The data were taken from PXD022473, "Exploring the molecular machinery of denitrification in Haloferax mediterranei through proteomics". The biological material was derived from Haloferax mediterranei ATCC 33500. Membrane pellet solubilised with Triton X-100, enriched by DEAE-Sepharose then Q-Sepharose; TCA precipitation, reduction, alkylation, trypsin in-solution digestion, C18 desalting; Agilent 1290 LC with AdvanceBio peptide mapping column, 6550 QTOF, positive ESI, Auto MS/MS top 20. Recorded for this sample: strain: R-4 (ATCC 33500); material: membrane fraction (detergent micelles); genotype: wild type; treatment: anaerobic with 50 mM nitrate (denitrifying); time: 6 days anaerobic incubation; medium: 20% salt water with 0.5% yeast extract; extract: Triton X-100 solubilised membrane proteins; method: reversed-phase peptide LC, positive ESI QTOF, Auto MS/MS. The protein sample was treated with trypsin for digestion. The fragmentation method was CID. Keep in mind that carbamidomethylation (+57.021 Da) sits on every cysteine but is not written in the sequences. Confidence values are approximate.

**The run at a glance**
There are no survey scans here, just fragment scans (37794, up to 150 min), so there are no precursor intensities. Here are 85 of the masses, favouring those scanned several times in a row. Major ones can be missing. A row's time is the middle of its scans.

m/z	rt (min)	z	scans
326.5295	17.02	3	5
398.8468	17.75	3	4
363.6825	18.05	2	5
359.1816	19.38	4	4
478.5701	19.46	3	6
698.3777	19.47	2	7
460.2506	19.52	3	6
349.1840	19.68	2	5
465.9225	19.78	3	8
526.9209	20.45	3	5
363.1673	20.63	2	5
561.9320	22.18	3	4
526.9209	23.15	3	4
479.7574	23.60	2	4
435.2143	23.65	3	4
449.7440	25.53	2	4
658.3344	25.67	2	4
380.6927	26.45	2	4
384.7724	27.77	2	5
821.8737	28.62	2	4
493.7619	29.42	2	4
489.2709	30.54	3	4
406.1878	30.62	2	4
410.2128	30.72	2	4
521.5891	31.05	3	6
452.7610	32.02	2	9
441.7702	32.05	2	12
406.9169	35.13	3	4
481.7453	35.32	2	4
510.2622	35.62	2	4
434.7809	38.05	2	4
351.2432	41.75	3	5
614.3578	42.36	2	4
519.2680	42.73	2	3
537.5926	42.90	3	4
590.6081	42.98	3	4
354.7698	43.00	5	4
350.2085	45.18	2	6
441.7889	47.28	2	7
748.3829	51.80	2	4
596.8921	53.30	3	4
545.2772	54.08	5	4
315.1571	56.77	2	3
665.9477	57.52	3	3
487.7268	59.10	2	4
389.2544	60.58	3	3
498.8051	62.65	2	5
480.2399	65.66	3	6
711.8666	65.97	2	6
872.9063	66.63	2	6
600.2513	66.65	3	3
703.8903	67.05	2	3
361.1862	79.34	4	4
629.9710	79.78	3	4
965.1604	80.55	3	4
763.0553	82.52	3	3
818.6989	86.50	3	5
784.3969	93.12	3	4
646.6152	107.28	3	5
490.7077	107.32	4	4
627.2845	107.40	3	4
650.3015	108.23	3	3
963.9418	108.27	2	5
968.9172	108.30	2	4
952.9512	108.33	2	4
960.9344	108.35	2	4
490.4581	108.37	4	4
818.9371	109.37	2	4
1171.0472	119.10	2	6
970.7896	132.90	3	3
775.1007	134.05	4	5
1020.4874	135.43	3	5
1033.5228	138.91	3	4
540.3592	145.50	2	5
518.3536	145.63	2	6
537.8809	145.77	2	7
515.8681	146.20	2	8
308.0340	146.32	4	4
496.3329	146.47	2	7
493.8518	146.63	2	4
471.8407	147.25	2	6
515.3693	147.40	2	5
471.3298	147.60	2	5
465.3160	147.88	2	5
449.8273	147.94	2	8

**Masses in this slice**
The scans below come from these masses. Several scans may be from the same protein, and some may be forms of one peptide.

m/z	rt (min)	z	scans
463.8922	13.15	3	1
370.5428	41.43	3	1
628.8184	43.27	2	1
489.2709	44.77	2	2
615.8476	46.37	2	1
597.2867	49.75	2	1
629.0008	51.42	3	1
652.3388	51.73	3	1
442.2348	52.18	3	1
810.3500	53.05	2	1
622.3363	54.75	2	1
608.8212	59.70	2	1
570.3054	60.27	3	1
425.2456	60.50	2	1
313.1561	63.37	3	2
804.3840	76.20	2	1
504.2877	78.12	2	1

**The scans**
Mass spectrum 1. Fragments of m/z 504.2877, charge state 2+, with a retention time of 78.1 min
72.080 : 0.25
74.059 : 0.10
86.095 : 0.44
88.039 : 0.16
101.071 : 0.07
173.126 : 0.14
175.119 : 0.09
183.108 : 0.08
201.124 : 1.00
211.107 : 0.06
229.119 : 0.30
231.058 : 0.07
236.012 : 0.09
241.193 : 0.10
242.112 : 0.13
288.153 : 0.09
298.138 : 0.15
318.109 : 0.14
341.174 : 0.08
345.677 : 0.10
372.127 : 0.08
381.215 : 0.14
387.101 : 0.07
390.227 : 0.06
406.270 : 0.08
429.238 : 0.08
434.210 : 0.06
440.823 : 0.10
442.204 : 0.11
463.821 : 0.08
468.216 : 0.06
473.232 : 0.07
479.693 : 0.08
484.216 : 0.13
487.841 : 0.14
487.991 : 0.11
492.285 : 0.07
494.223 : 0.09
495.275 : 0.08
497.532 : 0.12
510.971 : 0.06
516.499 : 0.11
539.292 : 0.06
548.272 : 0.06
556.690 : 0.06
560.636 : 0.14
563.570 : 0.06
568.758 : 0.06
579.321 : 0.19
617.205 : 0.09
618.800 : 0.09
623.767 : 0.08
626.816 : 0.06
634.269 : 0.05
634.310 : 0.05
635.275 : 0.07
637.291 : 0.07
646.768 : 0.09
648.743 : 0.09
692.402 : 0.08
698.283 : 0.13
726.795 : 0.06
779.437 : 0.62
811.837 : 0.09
Matched peaks: 175.119 is y1 | 492.285 is y4 | 579.321 is y5 | 692.402 is y6 | 779.437 is y7 | 390.227 is y7 2+ | 229.119 is b2 | 429.238 is b4 | 381.215 is y7-H2O 2+ | 211.107 is b2-H2O | 298.138 is b3-H2O | 88.039 is a1 | 201.124 is a2 | 288.153 is a3 | 495.275 is prec-H2O 2+ | 72.080 is V immonium | 86.095 is L/I immonium
Likeliest peptide: DISLSAVFR, strong, 90%

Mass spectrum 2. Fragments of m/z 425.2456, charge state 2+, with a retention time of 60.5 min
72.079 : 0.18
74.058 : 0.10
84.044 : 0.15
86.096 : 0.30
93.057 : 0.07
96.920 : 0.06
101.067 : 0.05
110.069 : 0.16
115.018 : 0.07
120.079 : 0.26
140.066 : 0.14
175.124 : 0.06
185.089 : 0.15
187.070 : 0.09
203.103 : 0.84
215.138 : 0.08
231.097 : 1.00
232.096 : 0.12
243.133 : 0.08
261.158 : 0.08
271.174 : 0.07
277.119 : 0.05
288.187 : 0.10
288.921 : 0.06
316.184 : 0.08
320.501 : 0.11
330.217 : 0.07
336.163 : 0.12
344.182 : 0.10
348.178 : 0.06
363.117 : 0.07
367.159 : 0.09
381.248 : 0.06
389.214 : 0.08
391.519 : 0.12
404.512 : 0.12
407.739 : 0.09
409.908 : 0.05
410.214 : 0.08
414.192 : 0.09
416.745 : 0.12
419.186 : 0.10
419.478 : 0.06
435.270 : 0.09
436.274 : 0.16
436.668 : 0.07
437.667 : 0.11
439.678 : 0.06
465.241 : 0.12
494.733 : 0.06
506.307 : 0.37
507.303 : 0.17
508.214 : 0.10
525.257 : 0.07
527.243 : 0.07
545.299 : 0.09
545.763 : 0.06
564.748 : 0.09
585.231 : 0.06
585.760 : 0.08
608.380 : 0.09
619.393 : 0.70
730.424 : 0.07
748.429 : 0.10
Matched peaks: 435.270 is y3 | 506.307 is y4 | 619.393 is y5 | 748.429 is y6 | 231.097 is b2 | 344.182 is b3 | 271.174 is y2-NH3 | 730.424 is y6-H2O | 203.103 is a2 | 316.184 is a3 | 215.138 is internal EL-CO | 243.133 is internal EL | 261.158 is internal FL | 84.044 is E-H2O immonium | 86.096 is L/I immonium | 120.079 is F immonium
Likeliest peptide: TELAFLR, very strong, 98%

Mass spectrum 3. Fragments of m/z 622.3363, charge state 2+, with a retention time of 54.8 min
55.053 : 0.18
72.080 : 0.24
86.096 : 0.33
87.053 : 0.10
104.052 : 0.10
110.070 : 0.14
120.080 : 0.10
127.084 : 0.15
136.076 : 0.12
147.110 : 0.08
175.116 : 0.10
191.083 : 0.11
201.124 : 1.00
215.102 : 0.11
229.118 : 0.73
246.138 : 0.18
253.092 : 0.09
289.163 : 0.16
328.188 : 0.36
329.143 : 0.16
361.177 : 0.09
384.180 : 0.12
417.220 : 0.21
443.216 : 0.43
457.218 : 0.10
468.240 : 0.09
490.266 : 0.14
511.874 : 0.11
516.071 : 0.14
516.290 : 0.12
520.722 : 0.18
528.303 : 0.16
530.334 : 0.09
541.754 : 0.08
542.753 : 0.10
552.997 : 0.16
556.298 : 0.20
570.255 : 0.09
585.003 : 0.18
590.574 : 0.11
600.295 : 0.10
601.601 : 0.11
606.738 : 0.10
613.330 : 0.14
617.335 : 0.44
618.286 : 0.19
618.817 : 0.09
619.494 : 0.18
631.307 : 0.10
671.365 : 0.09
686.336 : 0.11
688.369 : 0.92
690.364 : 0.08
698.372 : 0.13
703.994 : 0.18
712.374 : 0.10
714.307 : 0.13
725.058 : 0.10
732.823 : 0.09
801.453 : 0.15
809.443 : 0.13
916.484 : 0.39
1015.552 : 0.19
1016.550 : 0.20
Matched peaks: 175.116 is y1 | 289.163 is y2 | 417.220 is y3 | 516.290 is y4 | 617.335 is y5 | 688.369 is y6 | 801.453 is y7 | 916.484 is y8 | 1015.552 is y9 | 229.118 is b2 | 328.188 is b3 | 443.216 is b4 | 556.298 is b5 | 809.443 is b8-H2O | 201.124 is a2 | 528.303 is a5 | 613.330 is prec-H2O 2+ | 215.102 is internal VD | 72.080 is V immonium | 86.096 is L/I immonium | 1016.550 is y9 13C
Likeliest peptide: DIVDIATVQNR, very strong, 99%

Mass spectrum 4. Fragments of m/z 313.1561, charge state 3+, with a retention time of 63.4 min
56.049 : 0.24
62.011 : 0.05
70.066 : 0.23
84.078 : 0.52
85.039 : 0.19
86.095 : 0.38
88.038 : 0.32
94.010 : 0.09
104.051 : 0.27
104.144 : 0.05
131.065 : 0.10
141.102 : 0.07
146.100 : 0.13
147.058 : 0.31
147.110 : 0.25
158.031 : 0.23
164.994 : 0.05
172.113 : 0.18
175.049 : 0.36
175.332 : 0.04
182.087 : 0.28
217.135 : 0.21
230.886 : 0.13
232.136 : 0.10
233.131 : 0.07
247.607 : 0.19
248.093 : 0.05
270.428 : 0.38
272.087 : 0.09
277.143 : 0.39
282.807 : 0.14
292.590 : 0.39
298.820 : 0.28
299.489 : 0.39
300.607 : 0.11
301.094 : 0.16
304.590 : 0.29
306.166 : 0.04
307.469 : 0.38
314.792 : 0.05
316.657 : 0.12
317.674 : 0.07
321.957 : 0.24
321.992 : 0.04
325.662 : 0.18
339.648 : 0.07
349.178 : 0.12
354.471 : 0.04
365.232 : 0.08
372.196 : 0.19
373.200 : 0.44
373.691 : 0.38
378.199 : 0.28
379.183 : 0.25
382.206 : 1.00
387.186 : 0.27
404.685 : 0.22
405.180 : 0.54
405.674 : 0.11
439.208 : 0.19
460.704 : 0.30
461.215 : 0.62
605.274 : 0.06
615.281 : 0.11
Matched peaks: no assignments
Likeliest peptide: no peptide assigned

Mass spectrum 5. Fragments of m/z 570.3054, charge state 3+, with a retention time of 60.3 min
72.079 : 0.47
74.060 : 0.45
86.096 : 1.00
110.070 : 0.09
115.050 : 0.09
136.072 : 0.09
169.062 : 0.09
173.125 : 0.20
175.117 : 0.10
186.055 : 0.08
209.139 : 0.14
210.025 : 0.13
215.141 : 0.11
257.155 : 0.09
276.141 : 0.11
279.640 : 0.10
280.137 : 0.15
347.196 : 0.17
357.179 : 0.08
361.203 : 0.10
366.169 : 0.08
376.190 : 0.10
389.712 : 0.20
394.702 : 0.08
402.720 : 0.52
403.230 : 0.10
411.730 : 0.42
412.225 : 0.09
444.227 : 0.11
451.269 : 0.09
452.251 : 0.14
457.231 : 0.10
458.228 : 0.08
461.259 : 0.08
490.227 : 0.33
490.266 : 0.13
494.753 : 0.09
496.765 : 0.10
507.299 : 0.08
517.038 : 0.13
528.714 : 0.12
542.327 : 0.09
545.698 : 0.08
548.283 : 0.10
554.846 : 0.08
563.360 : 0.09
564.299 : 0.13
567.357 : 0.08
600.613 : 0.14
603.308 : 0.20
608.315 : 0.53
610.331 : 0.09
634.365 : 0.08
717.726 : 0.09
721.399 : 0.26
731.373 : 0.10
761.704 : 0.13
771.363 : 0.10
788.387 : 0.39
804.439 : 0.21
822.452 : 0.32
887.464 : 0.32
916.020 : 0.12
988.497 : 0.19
Matched peaks: 175.117 is y1 | 490.227 is y4 | 603.308 is y5 | 731.373 is y6 | 788.387 is y7 | 394.702 is y7 2+ | 887.464 is y8 | 444.227 is y8 2+ | 988.497 is y9 | 494.753 is y9 2+ | 608.315 is b6 | 721.399 is b7 | 361.203 is b7 2+ | 822.452 is b8 | 411.730 is b8 2+ | 461.259 is b9 2+ | 610.331 is b12 2+ | 357.179 is y6-H2O 2+ | 771.363 is y7-NH3 | 276.141 is b3-H2O | 804.439 is b8-H2O | 402.720 is b8-H2O 2+ | 452.251 is b9-H2O 2+ | 209.139 is a2 | 564.299 is prec-H2O 3+ | 215.141 is internal IT | 72.079 is V immonium | 74.060 is T immonium | 86.096 is L/I immonium | 110.070 is H immonium
Likeliest peptide: HVGLSNITVGQLDEAR, very strong, 99%

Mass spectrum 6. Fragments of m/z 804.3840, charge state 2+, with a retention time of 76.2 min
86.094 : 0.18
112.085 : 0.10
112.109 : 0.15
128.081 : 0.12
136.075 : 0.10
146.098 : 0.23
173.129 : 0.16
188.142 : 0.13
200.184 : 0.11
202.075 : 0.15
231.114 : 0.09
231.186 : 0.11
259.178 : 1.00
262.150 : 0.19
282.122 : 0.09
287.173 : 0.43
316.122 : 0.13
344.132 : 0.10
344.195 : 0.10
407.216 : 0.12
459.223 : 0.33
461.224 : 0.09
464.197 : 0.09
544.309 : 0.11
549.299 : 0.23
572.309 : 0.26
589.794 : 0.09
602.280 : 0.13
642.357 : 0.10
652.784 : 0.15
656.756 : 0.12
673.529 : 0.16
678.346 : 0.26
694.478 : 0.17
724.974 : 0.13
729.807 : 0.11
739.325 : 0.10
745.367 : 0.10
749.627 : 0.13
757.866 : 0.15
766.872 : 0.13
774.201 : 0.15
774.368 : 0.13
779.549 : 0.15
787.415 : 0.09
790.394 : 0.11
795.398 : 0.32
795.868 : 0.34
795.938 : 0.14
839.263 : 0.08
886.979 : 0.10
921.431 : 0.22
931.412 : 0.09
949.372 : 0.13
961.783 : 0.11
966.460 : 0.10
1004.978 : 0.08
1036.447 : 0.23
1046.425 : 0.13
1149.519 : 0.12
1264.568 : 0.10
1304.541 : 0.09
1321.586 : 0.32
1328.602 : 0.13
Matched peaks: 262.150 is y2 | 549.299 is y5 | 678.346 is y6 | 921.431 is y8 | 461.224 is y8 2+ | 1036.447 is y9 | 1149.519 is y10 | 1264.568 is y11 | 1321.586 is y12 | 287.173 is b2 | 344.195 is b3 | 459.223 is b4 | 572.309 is b5 | 1304.541 is y12-NH3 | 652.784 is y12-NH3 2+ | 1328.602 is b12-H2O | 259.178 is a2 | 544.309 is a5 | 795.868 is prec-NH3 2+ | 86.094 is L/I immonium
Likeliest peptide: [+26.0157]-IFGDLDNEESTVSR, strong, 85%

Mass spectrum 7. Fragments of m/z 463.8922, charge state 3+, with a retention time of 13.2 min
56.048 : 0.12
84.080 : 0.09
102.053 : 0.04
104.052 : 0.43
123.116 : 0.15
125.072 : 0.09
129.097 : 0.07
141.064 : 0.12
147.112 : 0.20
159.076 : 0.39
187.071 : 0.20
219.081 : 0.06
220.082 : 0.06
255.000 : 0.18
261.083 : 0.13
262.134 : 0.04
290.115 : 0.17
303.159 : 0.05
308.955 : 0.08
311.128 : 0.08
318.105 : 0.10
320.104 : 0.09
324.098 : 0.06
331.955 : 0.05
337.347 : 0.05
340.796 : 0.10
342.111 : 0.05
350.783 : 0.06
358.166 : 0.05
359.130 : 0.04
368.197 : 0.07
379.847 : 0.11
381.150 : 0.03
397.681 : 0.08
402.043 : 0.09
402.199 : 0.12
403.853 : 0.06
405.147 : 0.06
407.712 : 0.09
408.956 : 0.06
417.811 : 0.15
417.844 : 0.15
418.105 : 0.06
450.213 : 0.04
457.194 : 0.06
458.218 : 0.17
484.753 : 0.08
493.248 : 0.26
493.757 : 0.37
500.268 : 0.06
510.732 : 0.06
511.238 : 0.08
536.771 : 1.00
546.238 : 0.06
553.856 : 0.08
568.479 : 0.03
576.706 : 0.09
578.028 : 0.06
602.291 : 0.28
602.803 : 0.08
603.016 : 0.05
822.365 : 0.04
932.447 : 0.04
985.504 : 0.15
Matched peaks: 147.112 is y1 | 450.213 is y4 | 985.504 is y9 | 493.248 is y9 2+ | 536.771 is y10 2+ | 602.291 is y11 2+ | 187.071 is b2 | 405.147 is b4 | 358.166 is b7 2+ | 407.712 is y7-NH3 2+ | 397.681 is b8-H2O 2+ | 159.076 is a2 | 290.115 is a3 | 219.081 is internal MS | 84.080 is K-NH3 immonium | 104.052 is M immonium
Likeliest peptide: GEMSPGRPQTSDK, strong, 90%

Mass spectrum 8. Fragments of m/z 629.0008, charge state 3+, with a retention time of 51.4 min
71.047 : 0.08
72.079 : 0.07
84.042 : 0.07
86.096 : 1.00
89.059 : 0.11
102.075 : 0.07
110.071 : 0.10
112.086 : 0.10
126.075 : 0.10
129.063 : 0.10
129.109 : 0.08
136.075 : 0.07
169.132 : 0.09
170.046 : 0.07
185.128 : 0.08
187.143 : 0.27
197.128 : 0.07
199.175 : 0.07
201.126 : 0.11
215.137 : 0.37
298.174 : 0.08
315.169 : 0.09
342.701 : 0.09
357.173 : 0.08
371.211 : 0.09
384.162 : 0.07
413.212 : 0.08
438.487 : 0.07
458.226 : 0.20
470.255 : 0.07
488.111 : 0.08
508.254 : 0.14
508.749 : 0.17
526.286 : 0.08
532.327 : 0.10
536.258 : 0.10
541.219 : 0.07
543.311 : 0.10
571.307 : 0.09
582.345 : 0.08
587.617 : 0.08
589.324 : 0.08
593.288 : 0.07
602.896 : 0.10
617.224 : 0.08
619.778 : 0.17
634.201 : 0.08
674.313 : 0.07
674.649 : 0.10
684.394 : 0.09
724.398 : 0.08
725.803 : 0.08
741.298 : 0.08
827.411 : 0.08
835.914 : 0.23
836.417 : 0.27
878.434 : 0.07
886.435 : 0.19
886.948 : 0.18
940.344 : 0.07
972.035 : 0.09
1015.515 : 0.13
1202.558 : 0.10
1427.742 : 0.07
Matched peaks: 589.324 is y5 | 1015.515 is y9 | 508.254 is y9 2+ | 1427.742 is y13 | 835.914 is y16 2+ | 886.435 is y17 2+ | 215.137 is b2 | 458.226 is b5 | 571.307 is b6 | 684.394 is b7 | 827.411 is y16-NH3 2+ | 197.128 is b2-H2O | 187.143 is a2 | 543.311 is a6 | 72.079 is V immonium | 86.096 is L/I immonium | 836.417 is y16 2+ 13C
Likeliest peptide: ITGADIIGEPDDVENAKK, strong, 90%

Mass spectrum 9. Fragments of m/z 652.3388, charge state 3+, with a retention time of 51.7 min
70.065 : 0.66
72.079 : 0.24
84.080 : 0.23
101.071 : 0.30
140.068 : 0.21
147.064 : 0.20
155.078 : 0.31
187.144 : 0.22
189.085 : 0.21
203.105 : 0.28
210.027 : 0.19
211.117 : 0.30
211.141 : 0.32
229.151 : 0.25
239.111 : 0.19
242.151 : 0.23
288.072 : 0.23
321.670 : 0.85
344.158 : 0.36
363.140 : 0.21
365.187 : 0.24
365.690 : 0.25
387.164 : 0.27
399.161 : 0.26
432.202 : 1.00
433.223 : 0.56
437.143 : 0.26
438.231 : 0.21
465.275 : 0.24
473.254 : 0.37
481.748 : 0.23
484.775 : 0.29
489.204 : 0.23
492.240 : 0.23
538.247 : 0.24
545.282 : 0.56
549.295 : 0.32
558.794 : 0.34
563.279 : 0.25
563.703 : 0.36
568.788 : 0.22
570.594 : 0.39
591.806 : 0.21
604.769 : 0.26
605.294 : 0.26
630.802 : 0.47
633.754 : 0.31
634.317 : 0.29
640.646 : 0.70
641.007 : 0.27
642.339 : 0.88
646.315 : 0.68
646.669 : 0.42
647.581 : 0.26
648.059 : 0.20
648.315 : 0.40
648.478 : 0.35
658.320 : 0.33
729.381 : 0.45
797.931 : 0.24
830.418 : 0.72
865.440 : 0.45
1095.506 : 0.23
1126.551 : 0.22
Matched peaks: 432.202 is y3 | 545.282 is y4 | 642.339 is y5 | 321.670 is y5 2+ | 729.381 is y6 | 365.187 is y6 2+ | 830.418 is y7 | 465.275 is b4 | 865.440 is b8 | 433.223 is b8 2+ | 481.748 is b9 2+ | 563.279 is b10 2+ | 648.315 is b12-H2O 2+ | 646.315 is prec-H2O 3+ | 70.065 is P immonium
Likeliest peptide: LLTHPESSPYTSPIPCR, strong, 90%

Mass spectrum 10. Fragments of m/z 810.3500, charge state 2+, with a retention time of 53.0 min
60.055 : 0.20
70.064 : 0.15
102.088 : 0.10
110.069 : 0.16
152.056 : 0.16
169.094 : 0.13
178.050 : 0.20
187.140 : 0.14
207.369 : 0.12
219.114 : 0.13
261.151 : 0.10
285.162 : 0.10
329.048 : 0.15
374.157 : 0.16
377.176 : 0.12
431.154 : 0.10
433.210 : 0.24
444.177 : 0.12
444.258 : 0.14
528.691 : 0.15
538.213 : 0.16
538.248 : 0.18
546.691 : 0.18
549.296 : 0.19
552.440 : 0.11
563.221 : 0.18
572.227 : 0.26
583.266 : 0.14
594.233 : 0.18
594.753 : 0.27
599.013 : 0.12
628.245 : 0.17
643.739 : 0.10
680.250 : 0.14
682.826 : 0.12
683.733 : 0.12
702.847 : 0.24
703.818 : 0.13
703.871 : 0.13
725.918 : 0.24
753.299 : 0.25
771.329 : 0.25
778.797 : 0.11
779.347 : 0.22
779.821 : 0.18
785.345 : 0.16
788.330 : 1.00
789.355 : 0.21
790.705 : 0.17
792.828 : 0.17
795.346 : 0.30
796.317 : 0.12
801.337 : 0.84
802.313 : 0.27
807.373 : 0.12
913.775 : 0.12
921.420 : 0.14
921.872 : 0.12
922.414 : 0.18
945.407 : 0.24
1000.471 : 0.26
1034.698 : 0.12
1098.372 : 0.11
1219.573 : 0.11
Matched peaks: 549.296 is y5 | 807.373 is y7 | 921.420 is y8 | 433.210 is b4 | 444.258 is y4-H2O | 528.691 is y9-H2O 2+ | 801.337 is prec-H2O 2+
Likeliest peptide: IFGDLDNEESTVSR and a calcium ion in place of two protons (+37.947 Da), position not fixed by the fragments, weak, 40%

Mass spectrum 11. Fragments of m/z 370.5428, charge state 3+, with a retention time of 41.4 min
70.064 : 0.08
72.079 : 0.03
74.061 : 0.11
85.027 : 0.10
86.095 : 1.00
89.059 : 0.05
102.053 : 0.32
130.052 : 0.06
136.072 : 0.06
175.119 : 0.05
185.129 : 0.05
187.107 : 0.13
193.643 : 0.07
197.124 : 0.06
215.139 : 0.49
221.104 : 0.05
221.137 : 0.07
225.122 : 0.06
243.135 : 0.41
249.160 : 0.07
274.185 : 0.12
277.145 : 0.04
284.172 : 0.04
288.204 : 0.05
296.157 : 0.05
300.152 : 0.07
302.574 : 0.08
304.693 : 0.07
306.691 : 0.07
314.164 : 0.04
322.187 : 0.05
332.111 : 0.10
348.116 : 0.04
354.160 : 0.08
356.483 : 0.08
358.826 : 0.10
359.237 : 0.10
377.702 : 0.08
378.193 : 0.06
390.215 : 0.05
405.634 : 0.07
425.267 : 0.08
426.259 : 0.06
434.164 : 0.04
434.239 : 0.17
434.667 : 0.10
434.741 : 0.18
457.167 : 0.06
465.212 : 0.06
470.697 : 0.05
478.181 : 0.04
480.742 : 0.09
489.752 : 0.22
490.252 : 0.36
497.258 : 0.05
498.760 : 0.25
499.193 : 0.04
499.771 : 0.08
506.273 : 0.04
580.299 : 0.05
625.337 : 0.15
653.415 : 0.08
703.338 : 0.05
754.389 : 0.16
Matched peaks: 175.119 is y1 | 288.204 is y2 | 425.267 is y3 | 625.337 is y5 | 754.389 is y6 | 377.702 is y6 2+ | 434.239 is y7 2+ | 498.760 is y8 2+ | 243.135 is b2 | 489.752 is y8-H2O 2+ | 490.252 is y8-NH3 2+ | 225.122 is b2-H2O | 215.139 is a2 | 86.095 is L/I immonium | 434.741 is y7 2+ 13C
Likeliest peptide: LELEAEHLR, strong, 90%

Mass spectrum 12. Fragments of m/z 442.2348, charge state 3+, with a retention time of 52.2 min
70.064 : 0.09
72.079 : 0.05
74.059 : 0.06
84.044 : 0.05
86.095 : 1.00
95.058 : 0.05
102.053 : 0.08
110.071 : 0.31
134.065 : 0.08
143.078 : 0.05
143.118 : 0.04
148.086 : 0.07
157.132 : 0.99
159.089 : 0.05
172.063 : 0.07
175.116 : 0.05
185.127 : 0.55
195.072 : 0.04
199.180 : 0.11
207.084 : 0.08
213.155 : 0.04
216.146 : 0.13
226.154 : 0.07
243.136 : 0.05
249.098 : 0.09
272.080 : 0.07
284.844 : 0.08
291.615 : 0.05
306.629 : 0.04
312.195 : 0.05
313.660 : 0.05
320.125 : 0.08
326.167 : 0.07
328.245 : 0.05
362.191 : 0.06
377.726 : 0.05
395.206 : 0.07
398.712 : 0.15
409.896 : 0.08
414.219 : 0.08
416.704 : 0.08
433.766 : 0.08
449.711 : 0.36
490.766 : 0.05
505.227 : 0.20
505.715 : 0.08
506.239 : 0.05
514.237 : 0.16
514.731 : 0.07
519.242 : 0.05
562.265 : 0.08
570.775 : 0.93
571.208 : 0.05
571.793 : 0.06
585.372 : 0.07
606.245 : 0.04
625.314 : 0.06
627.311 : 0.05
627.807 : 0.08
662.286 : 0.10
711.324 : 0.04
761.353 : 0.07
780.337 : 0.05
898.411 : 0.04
Matched peaks: 175.116 is y1 | 662.286 is y5 | 761.353 is y6 | 898.411 is y7 | 449.711 is y7 2+ | 514.237 is y8 2+ | 570.775 is y9 2+ | 627.311 is y10 2+ | 185.127 is b2 | 505.227 is y8-H2O 2+ | 505.715 is y8-NH3 2+ | 562.265 is y9-NH3 2+ | 157.132 is a2 | 72.079 is V immonium | 84.044 is E-H2O immonium | 86.095 is L/I immonium | 110.071 is H immonium | 159.089 is W immonium
Likeliest peptide: AIIEHVDDAWR, strong, 90%

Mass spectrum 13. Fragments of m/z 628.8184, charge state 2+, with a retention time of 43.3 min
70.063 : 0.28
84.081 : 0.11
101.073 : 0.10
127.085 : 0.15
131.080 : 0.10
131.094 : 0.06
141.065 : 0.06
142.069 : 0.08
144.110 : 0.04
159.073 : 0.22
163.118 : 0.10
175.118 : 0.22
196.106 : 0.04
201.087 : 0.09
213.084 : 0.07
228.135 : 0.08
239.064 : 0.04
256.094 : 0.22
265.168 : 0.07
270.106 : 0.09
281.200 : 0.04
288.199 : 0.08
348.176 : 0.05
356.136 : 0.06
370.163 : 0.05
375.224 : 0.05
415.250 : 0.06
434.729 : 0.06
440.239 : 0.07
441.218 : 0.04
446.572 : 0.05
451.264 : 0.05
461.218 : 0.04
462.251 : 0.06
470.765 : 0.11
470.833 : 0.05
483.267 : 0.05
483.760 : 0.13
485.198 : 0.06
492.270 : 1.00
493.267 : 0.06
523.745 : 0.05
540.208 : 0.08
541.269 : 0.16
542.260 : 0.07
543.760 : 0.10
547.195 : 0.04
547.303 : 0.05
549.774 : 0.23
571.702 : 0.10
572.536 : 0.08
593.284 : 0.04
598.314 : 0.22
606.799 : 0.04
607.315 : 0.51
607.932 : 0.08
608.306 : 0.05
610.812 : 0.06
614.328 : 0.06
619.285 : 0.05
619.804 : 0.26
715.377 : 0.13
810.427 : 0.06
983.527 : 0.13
Matched peaks: 175.118 is y1 | 288.199 is y2 | 451.264 is y3 | 614.328 is y4 | 715.377 is y5 | 983.527 is y7 | 492.270 is y7 2+ | 549.774 is y8 2+ | 159.073 is b2 | 542.260 is b5 | 434.729 is y6-H2O 2+ | 483.267 is y7-H2O 2+ | 483.760 is y7-NH3 2+ | 541.269 is y8-NH3 2+ | 141.065 is b2-H2O | 256.094 is b3-H2O | 131.080 is a2 | 619.804 is prec-H2O 2+ | 213.084 is internal DP | 70.063 is P immonium
Likeliest peptide: GTDPK[+43.0058]TYYIR, strong, 90%

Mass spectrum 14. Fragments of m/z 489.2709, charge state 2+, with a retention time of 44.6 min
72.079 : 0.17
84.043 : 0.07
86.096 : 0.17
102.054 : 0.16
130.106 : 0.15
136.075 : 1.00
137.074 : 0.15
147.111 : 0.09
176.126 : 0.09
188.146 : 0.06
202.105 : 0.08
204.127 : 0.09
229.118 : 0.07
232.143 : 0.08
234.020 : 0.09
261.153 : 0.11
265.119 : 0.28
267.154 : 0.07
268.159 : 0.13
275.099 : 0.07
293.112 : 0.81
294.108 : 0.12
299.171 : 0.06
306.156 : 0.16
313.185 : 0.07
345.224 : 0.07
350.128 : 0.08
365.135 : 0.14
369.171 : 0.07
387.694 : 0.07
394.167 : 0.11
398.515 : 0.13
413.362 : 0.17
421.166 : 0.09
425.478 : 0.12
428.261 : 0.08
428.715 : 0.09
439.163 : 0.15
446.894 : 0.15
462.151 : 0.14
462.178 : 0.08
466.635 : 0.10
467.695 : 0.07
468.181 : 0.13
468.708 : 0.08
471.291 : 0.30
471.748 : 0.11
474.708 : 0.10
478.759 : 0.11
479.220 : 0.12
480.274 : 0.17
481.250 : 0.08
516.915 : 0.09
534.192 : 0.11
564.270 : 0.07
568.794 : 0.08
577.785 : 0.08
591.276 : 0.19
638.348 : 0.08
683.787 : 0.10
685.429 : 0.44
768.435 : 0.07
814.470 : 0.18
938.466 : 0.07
Matched peaks: 147.111 is y1 | 261.153 is y3 | 471.291 is y5 | 685.429 is y7 | 814.470 is y8 | 293.112 is b2 | 394.167 is b3 | 275.099 is b2-H2O | 265.119 is a2 | 84.043 is E-H2O immonium | 86.096 is L/I immonium | 102.054 is E immonium | 136.075 is Y immonium
Likeliest peptide: YETLPIGGK, very strong, 99%

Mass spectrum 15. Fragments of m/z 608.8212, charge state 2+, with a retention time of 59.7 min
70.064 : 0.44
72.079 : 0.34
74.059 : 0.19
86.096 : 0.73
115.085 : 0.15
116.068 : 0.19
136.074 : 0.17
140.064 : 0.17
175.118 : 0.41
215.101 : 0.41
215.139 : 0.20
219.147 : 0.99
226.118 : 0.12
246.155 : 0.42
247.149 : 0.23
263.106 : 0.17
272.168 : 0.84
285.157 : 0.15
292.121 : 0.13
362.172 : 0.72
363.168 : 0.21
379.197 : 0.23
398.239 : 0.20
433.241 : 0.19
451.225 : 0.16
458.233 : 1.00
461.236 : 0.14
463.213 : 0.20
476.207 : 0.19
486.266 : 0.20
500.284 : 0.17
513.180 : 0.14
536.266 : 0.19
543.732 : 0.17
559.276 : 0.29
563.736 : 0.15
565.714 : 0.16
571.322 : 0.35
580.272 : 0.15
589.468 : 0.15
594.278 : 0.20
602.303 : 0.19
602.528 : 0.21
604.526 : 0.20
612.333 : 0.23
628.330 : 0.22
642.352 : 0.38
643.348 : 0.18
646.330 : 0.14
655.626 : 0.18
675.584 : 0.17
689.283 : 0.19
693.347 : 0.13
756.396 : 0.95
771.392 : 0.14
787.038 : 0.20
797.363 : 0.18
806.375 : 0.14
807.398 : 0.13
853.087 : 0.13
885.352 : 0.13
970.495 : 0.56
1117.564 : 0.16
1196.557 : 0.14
Matched peaks: 175.118 is y1 | 246.155 is y2 | 458.233 is y4 | 571.322 is y5 | 642.352 is y6 | 756.396 is y7 | 970.495 is y9 | 1117.564 is y10 | 559.276 is y10 2+ | 362.172 is b3 | 461.236 is b4 | 646.330 is b6 | 219.147 is a2 | 433.241 is a4 | 215.101 is internal DV | 398.239 is internal VNAL | 70.064 is P immonium | 72.079 is V immonium | 86.096 is L/I immonium
Likeliest peptide: VFDVNALPDAR, very strong, 99%

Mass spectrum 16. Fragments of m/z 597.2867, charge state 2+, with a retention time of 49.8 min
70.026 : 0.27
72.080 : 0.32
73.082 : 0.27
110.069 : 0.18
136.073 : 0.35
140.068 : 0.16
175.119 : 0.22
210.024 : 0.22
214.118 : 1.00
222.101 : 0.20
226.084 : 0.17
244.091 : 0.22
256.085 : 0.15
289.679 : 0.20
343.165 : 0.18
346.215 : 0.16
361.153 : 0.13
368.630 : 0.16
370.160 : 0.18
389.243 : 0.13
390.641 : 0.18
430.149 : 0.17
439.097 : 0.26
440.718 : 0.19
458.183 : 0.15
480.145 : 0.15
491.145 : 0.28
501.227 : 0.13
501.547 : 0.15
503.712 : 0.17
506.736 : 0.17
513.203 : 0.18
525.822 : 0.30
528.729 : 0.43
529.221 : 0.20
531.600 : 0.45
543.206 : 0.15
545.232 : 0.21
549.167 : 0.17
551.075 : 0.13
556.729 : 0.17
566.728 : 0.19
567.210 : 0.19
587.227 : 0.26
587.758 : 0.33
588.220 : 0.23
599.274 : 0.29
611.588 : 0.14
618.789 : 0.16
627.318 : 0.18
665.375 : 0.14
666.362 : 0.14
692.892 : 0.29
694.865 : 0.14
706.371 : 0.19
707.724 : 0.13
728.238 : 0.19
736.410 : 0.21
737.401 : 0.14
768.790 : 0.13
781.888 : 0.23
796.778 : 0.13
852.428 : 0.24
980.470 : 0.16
Matched peaks: 175.119 is y1 | 736.410 is y6 | 980.470 is y8 | 214.118 is b2 | 343.165 is b3 | 458.183 is b4 | 529.221 is b5 | 501.227 is a5 | 72.080 is V immonium
Likeliest peptide: VNEDAFETLR, strong, 90%

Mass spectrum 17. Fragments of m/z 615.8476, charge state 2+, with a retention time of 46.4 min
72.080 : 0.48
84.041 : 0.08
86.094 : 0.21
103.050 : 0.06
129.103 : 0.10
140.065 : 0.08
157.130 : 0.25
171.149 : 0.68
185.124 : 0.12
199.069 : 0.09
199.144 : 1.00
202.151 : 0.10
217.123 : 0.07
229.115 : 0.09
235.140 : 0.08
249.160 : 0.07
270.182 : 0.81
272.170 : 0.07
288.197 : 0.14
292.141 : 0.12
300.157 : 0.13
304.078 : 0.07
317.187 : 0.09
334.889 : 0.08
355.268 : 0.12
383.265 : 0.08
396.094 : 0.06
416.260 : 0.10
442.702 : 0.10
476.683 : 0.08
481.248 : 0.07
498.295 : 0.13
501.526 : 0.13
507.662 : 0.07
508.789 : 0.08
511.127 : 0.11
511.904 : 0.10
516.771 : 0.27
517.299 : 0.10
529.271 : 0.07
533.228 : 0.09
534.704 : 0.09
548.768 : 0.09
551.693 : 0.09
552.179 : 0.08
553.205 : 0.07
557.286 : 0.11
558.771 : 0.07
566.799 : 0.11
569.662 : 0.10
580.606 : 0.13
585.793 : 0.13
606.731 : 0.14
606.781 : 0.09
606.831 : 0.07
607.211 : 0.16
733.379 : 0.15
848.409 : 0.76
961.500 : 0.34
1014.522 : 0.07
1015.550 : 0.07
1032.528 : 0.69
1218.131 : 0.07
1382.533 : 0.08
Matched peaks: 288.197 is y2 | 416.260 is y4 | 733.379 is y7 | 848.409 is y8 | 961.500 is y9 | 481.248 is y9 2+ | 1032.528 is y10 | 516.771 is y10 2+ | 199.144 is b2 | 270.182 is b3 | 383.265 is b4 | 498.295 is b5 | 1014.522 is y10-H2O | 171.149 is a2 | 355.268 is a4 | 606.831 is prec-H2O 2+ | 300.157 is internal AID | 72.080 is V immonium | 86.094 is L/I immonium
Likeliest peptide: VVAIDTDTGAIR, strong, 90%

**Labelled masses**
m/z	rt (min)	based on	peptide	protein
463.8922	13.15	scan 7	GEMSPGRPQTSDK	hmoA
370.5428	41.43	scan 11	LELEAEHLR	CopG family protein (I3R1A6)
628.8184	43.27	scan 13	GTDPK[+43.0058]TYYIR	hmoA
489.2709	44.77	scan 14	YETLPIGGK	Uncharacterized protein (I3R378)
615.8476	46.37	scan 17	VVAIDTDTGAIR	Uncharacterized protein (I3R378)
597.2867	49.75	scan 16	VNEDAFETLR	CopG family protein (I3R1A6)
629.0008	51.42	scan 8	ITGADIIGEPDDVENAKK	yccK
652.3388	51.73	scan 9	LLTHPESSPYTSPIPCR	Uncharacterized protein (I3R378)
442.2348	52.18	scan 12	AIIEHVDDAWR	mhpC
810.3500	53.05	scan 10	IFGDLDNEESTVSR, carrying a calcium ion in place of two protons (+37.947 Da) at an undetermined site (only a guess)	hmoA, if the peptide is right
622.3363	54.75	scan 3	DIVDIATVQNR	yccK
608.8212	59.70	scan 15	VFDVNALPDAR	Uncharacterized protein (I3R378)
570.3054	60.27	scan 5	HVGLSNITVGQLDEAR	yccK
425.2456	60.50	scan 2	TELAFLR	Uncharacterized protein (I3R378)
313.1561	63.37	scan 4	no label	-
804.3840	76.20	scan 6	[+26.0157]-IFGDLDNEESTVSR	hmoA
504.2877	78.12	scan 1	DISLSAVFR	CopG family protein (I3R1A6)

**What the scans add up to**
- Scans 1, 11 and 16: 3 peptides of CopG family protein (HFX_0277, I3R1A6). These scans cover residues 12-21, 28-36 and 85-93 of its 137 residues.
- Scans 2, 9, 14, 15 and 17: 5 peptides of Uncharacterized protein (HFX_0970, I3R378). These scans cover residues 149-165, 201-211, 294-305, 399-405 and 414-422 of its 451 residues.
- Scans 3, 5 and 8: 3 peptides of Oxidoreductase (yccK, I3R365). These scans cover residues 28-45 and 159-185 of its 284 residues.
- Scans 6, 7 and 13: 3 peptides of 4Fe-4S dicluster domain-containing protein (hmoA, I3R6N9). These scans cover residues 172-185 and 200-222 of its 273 residues. Scan 10 may belong here too.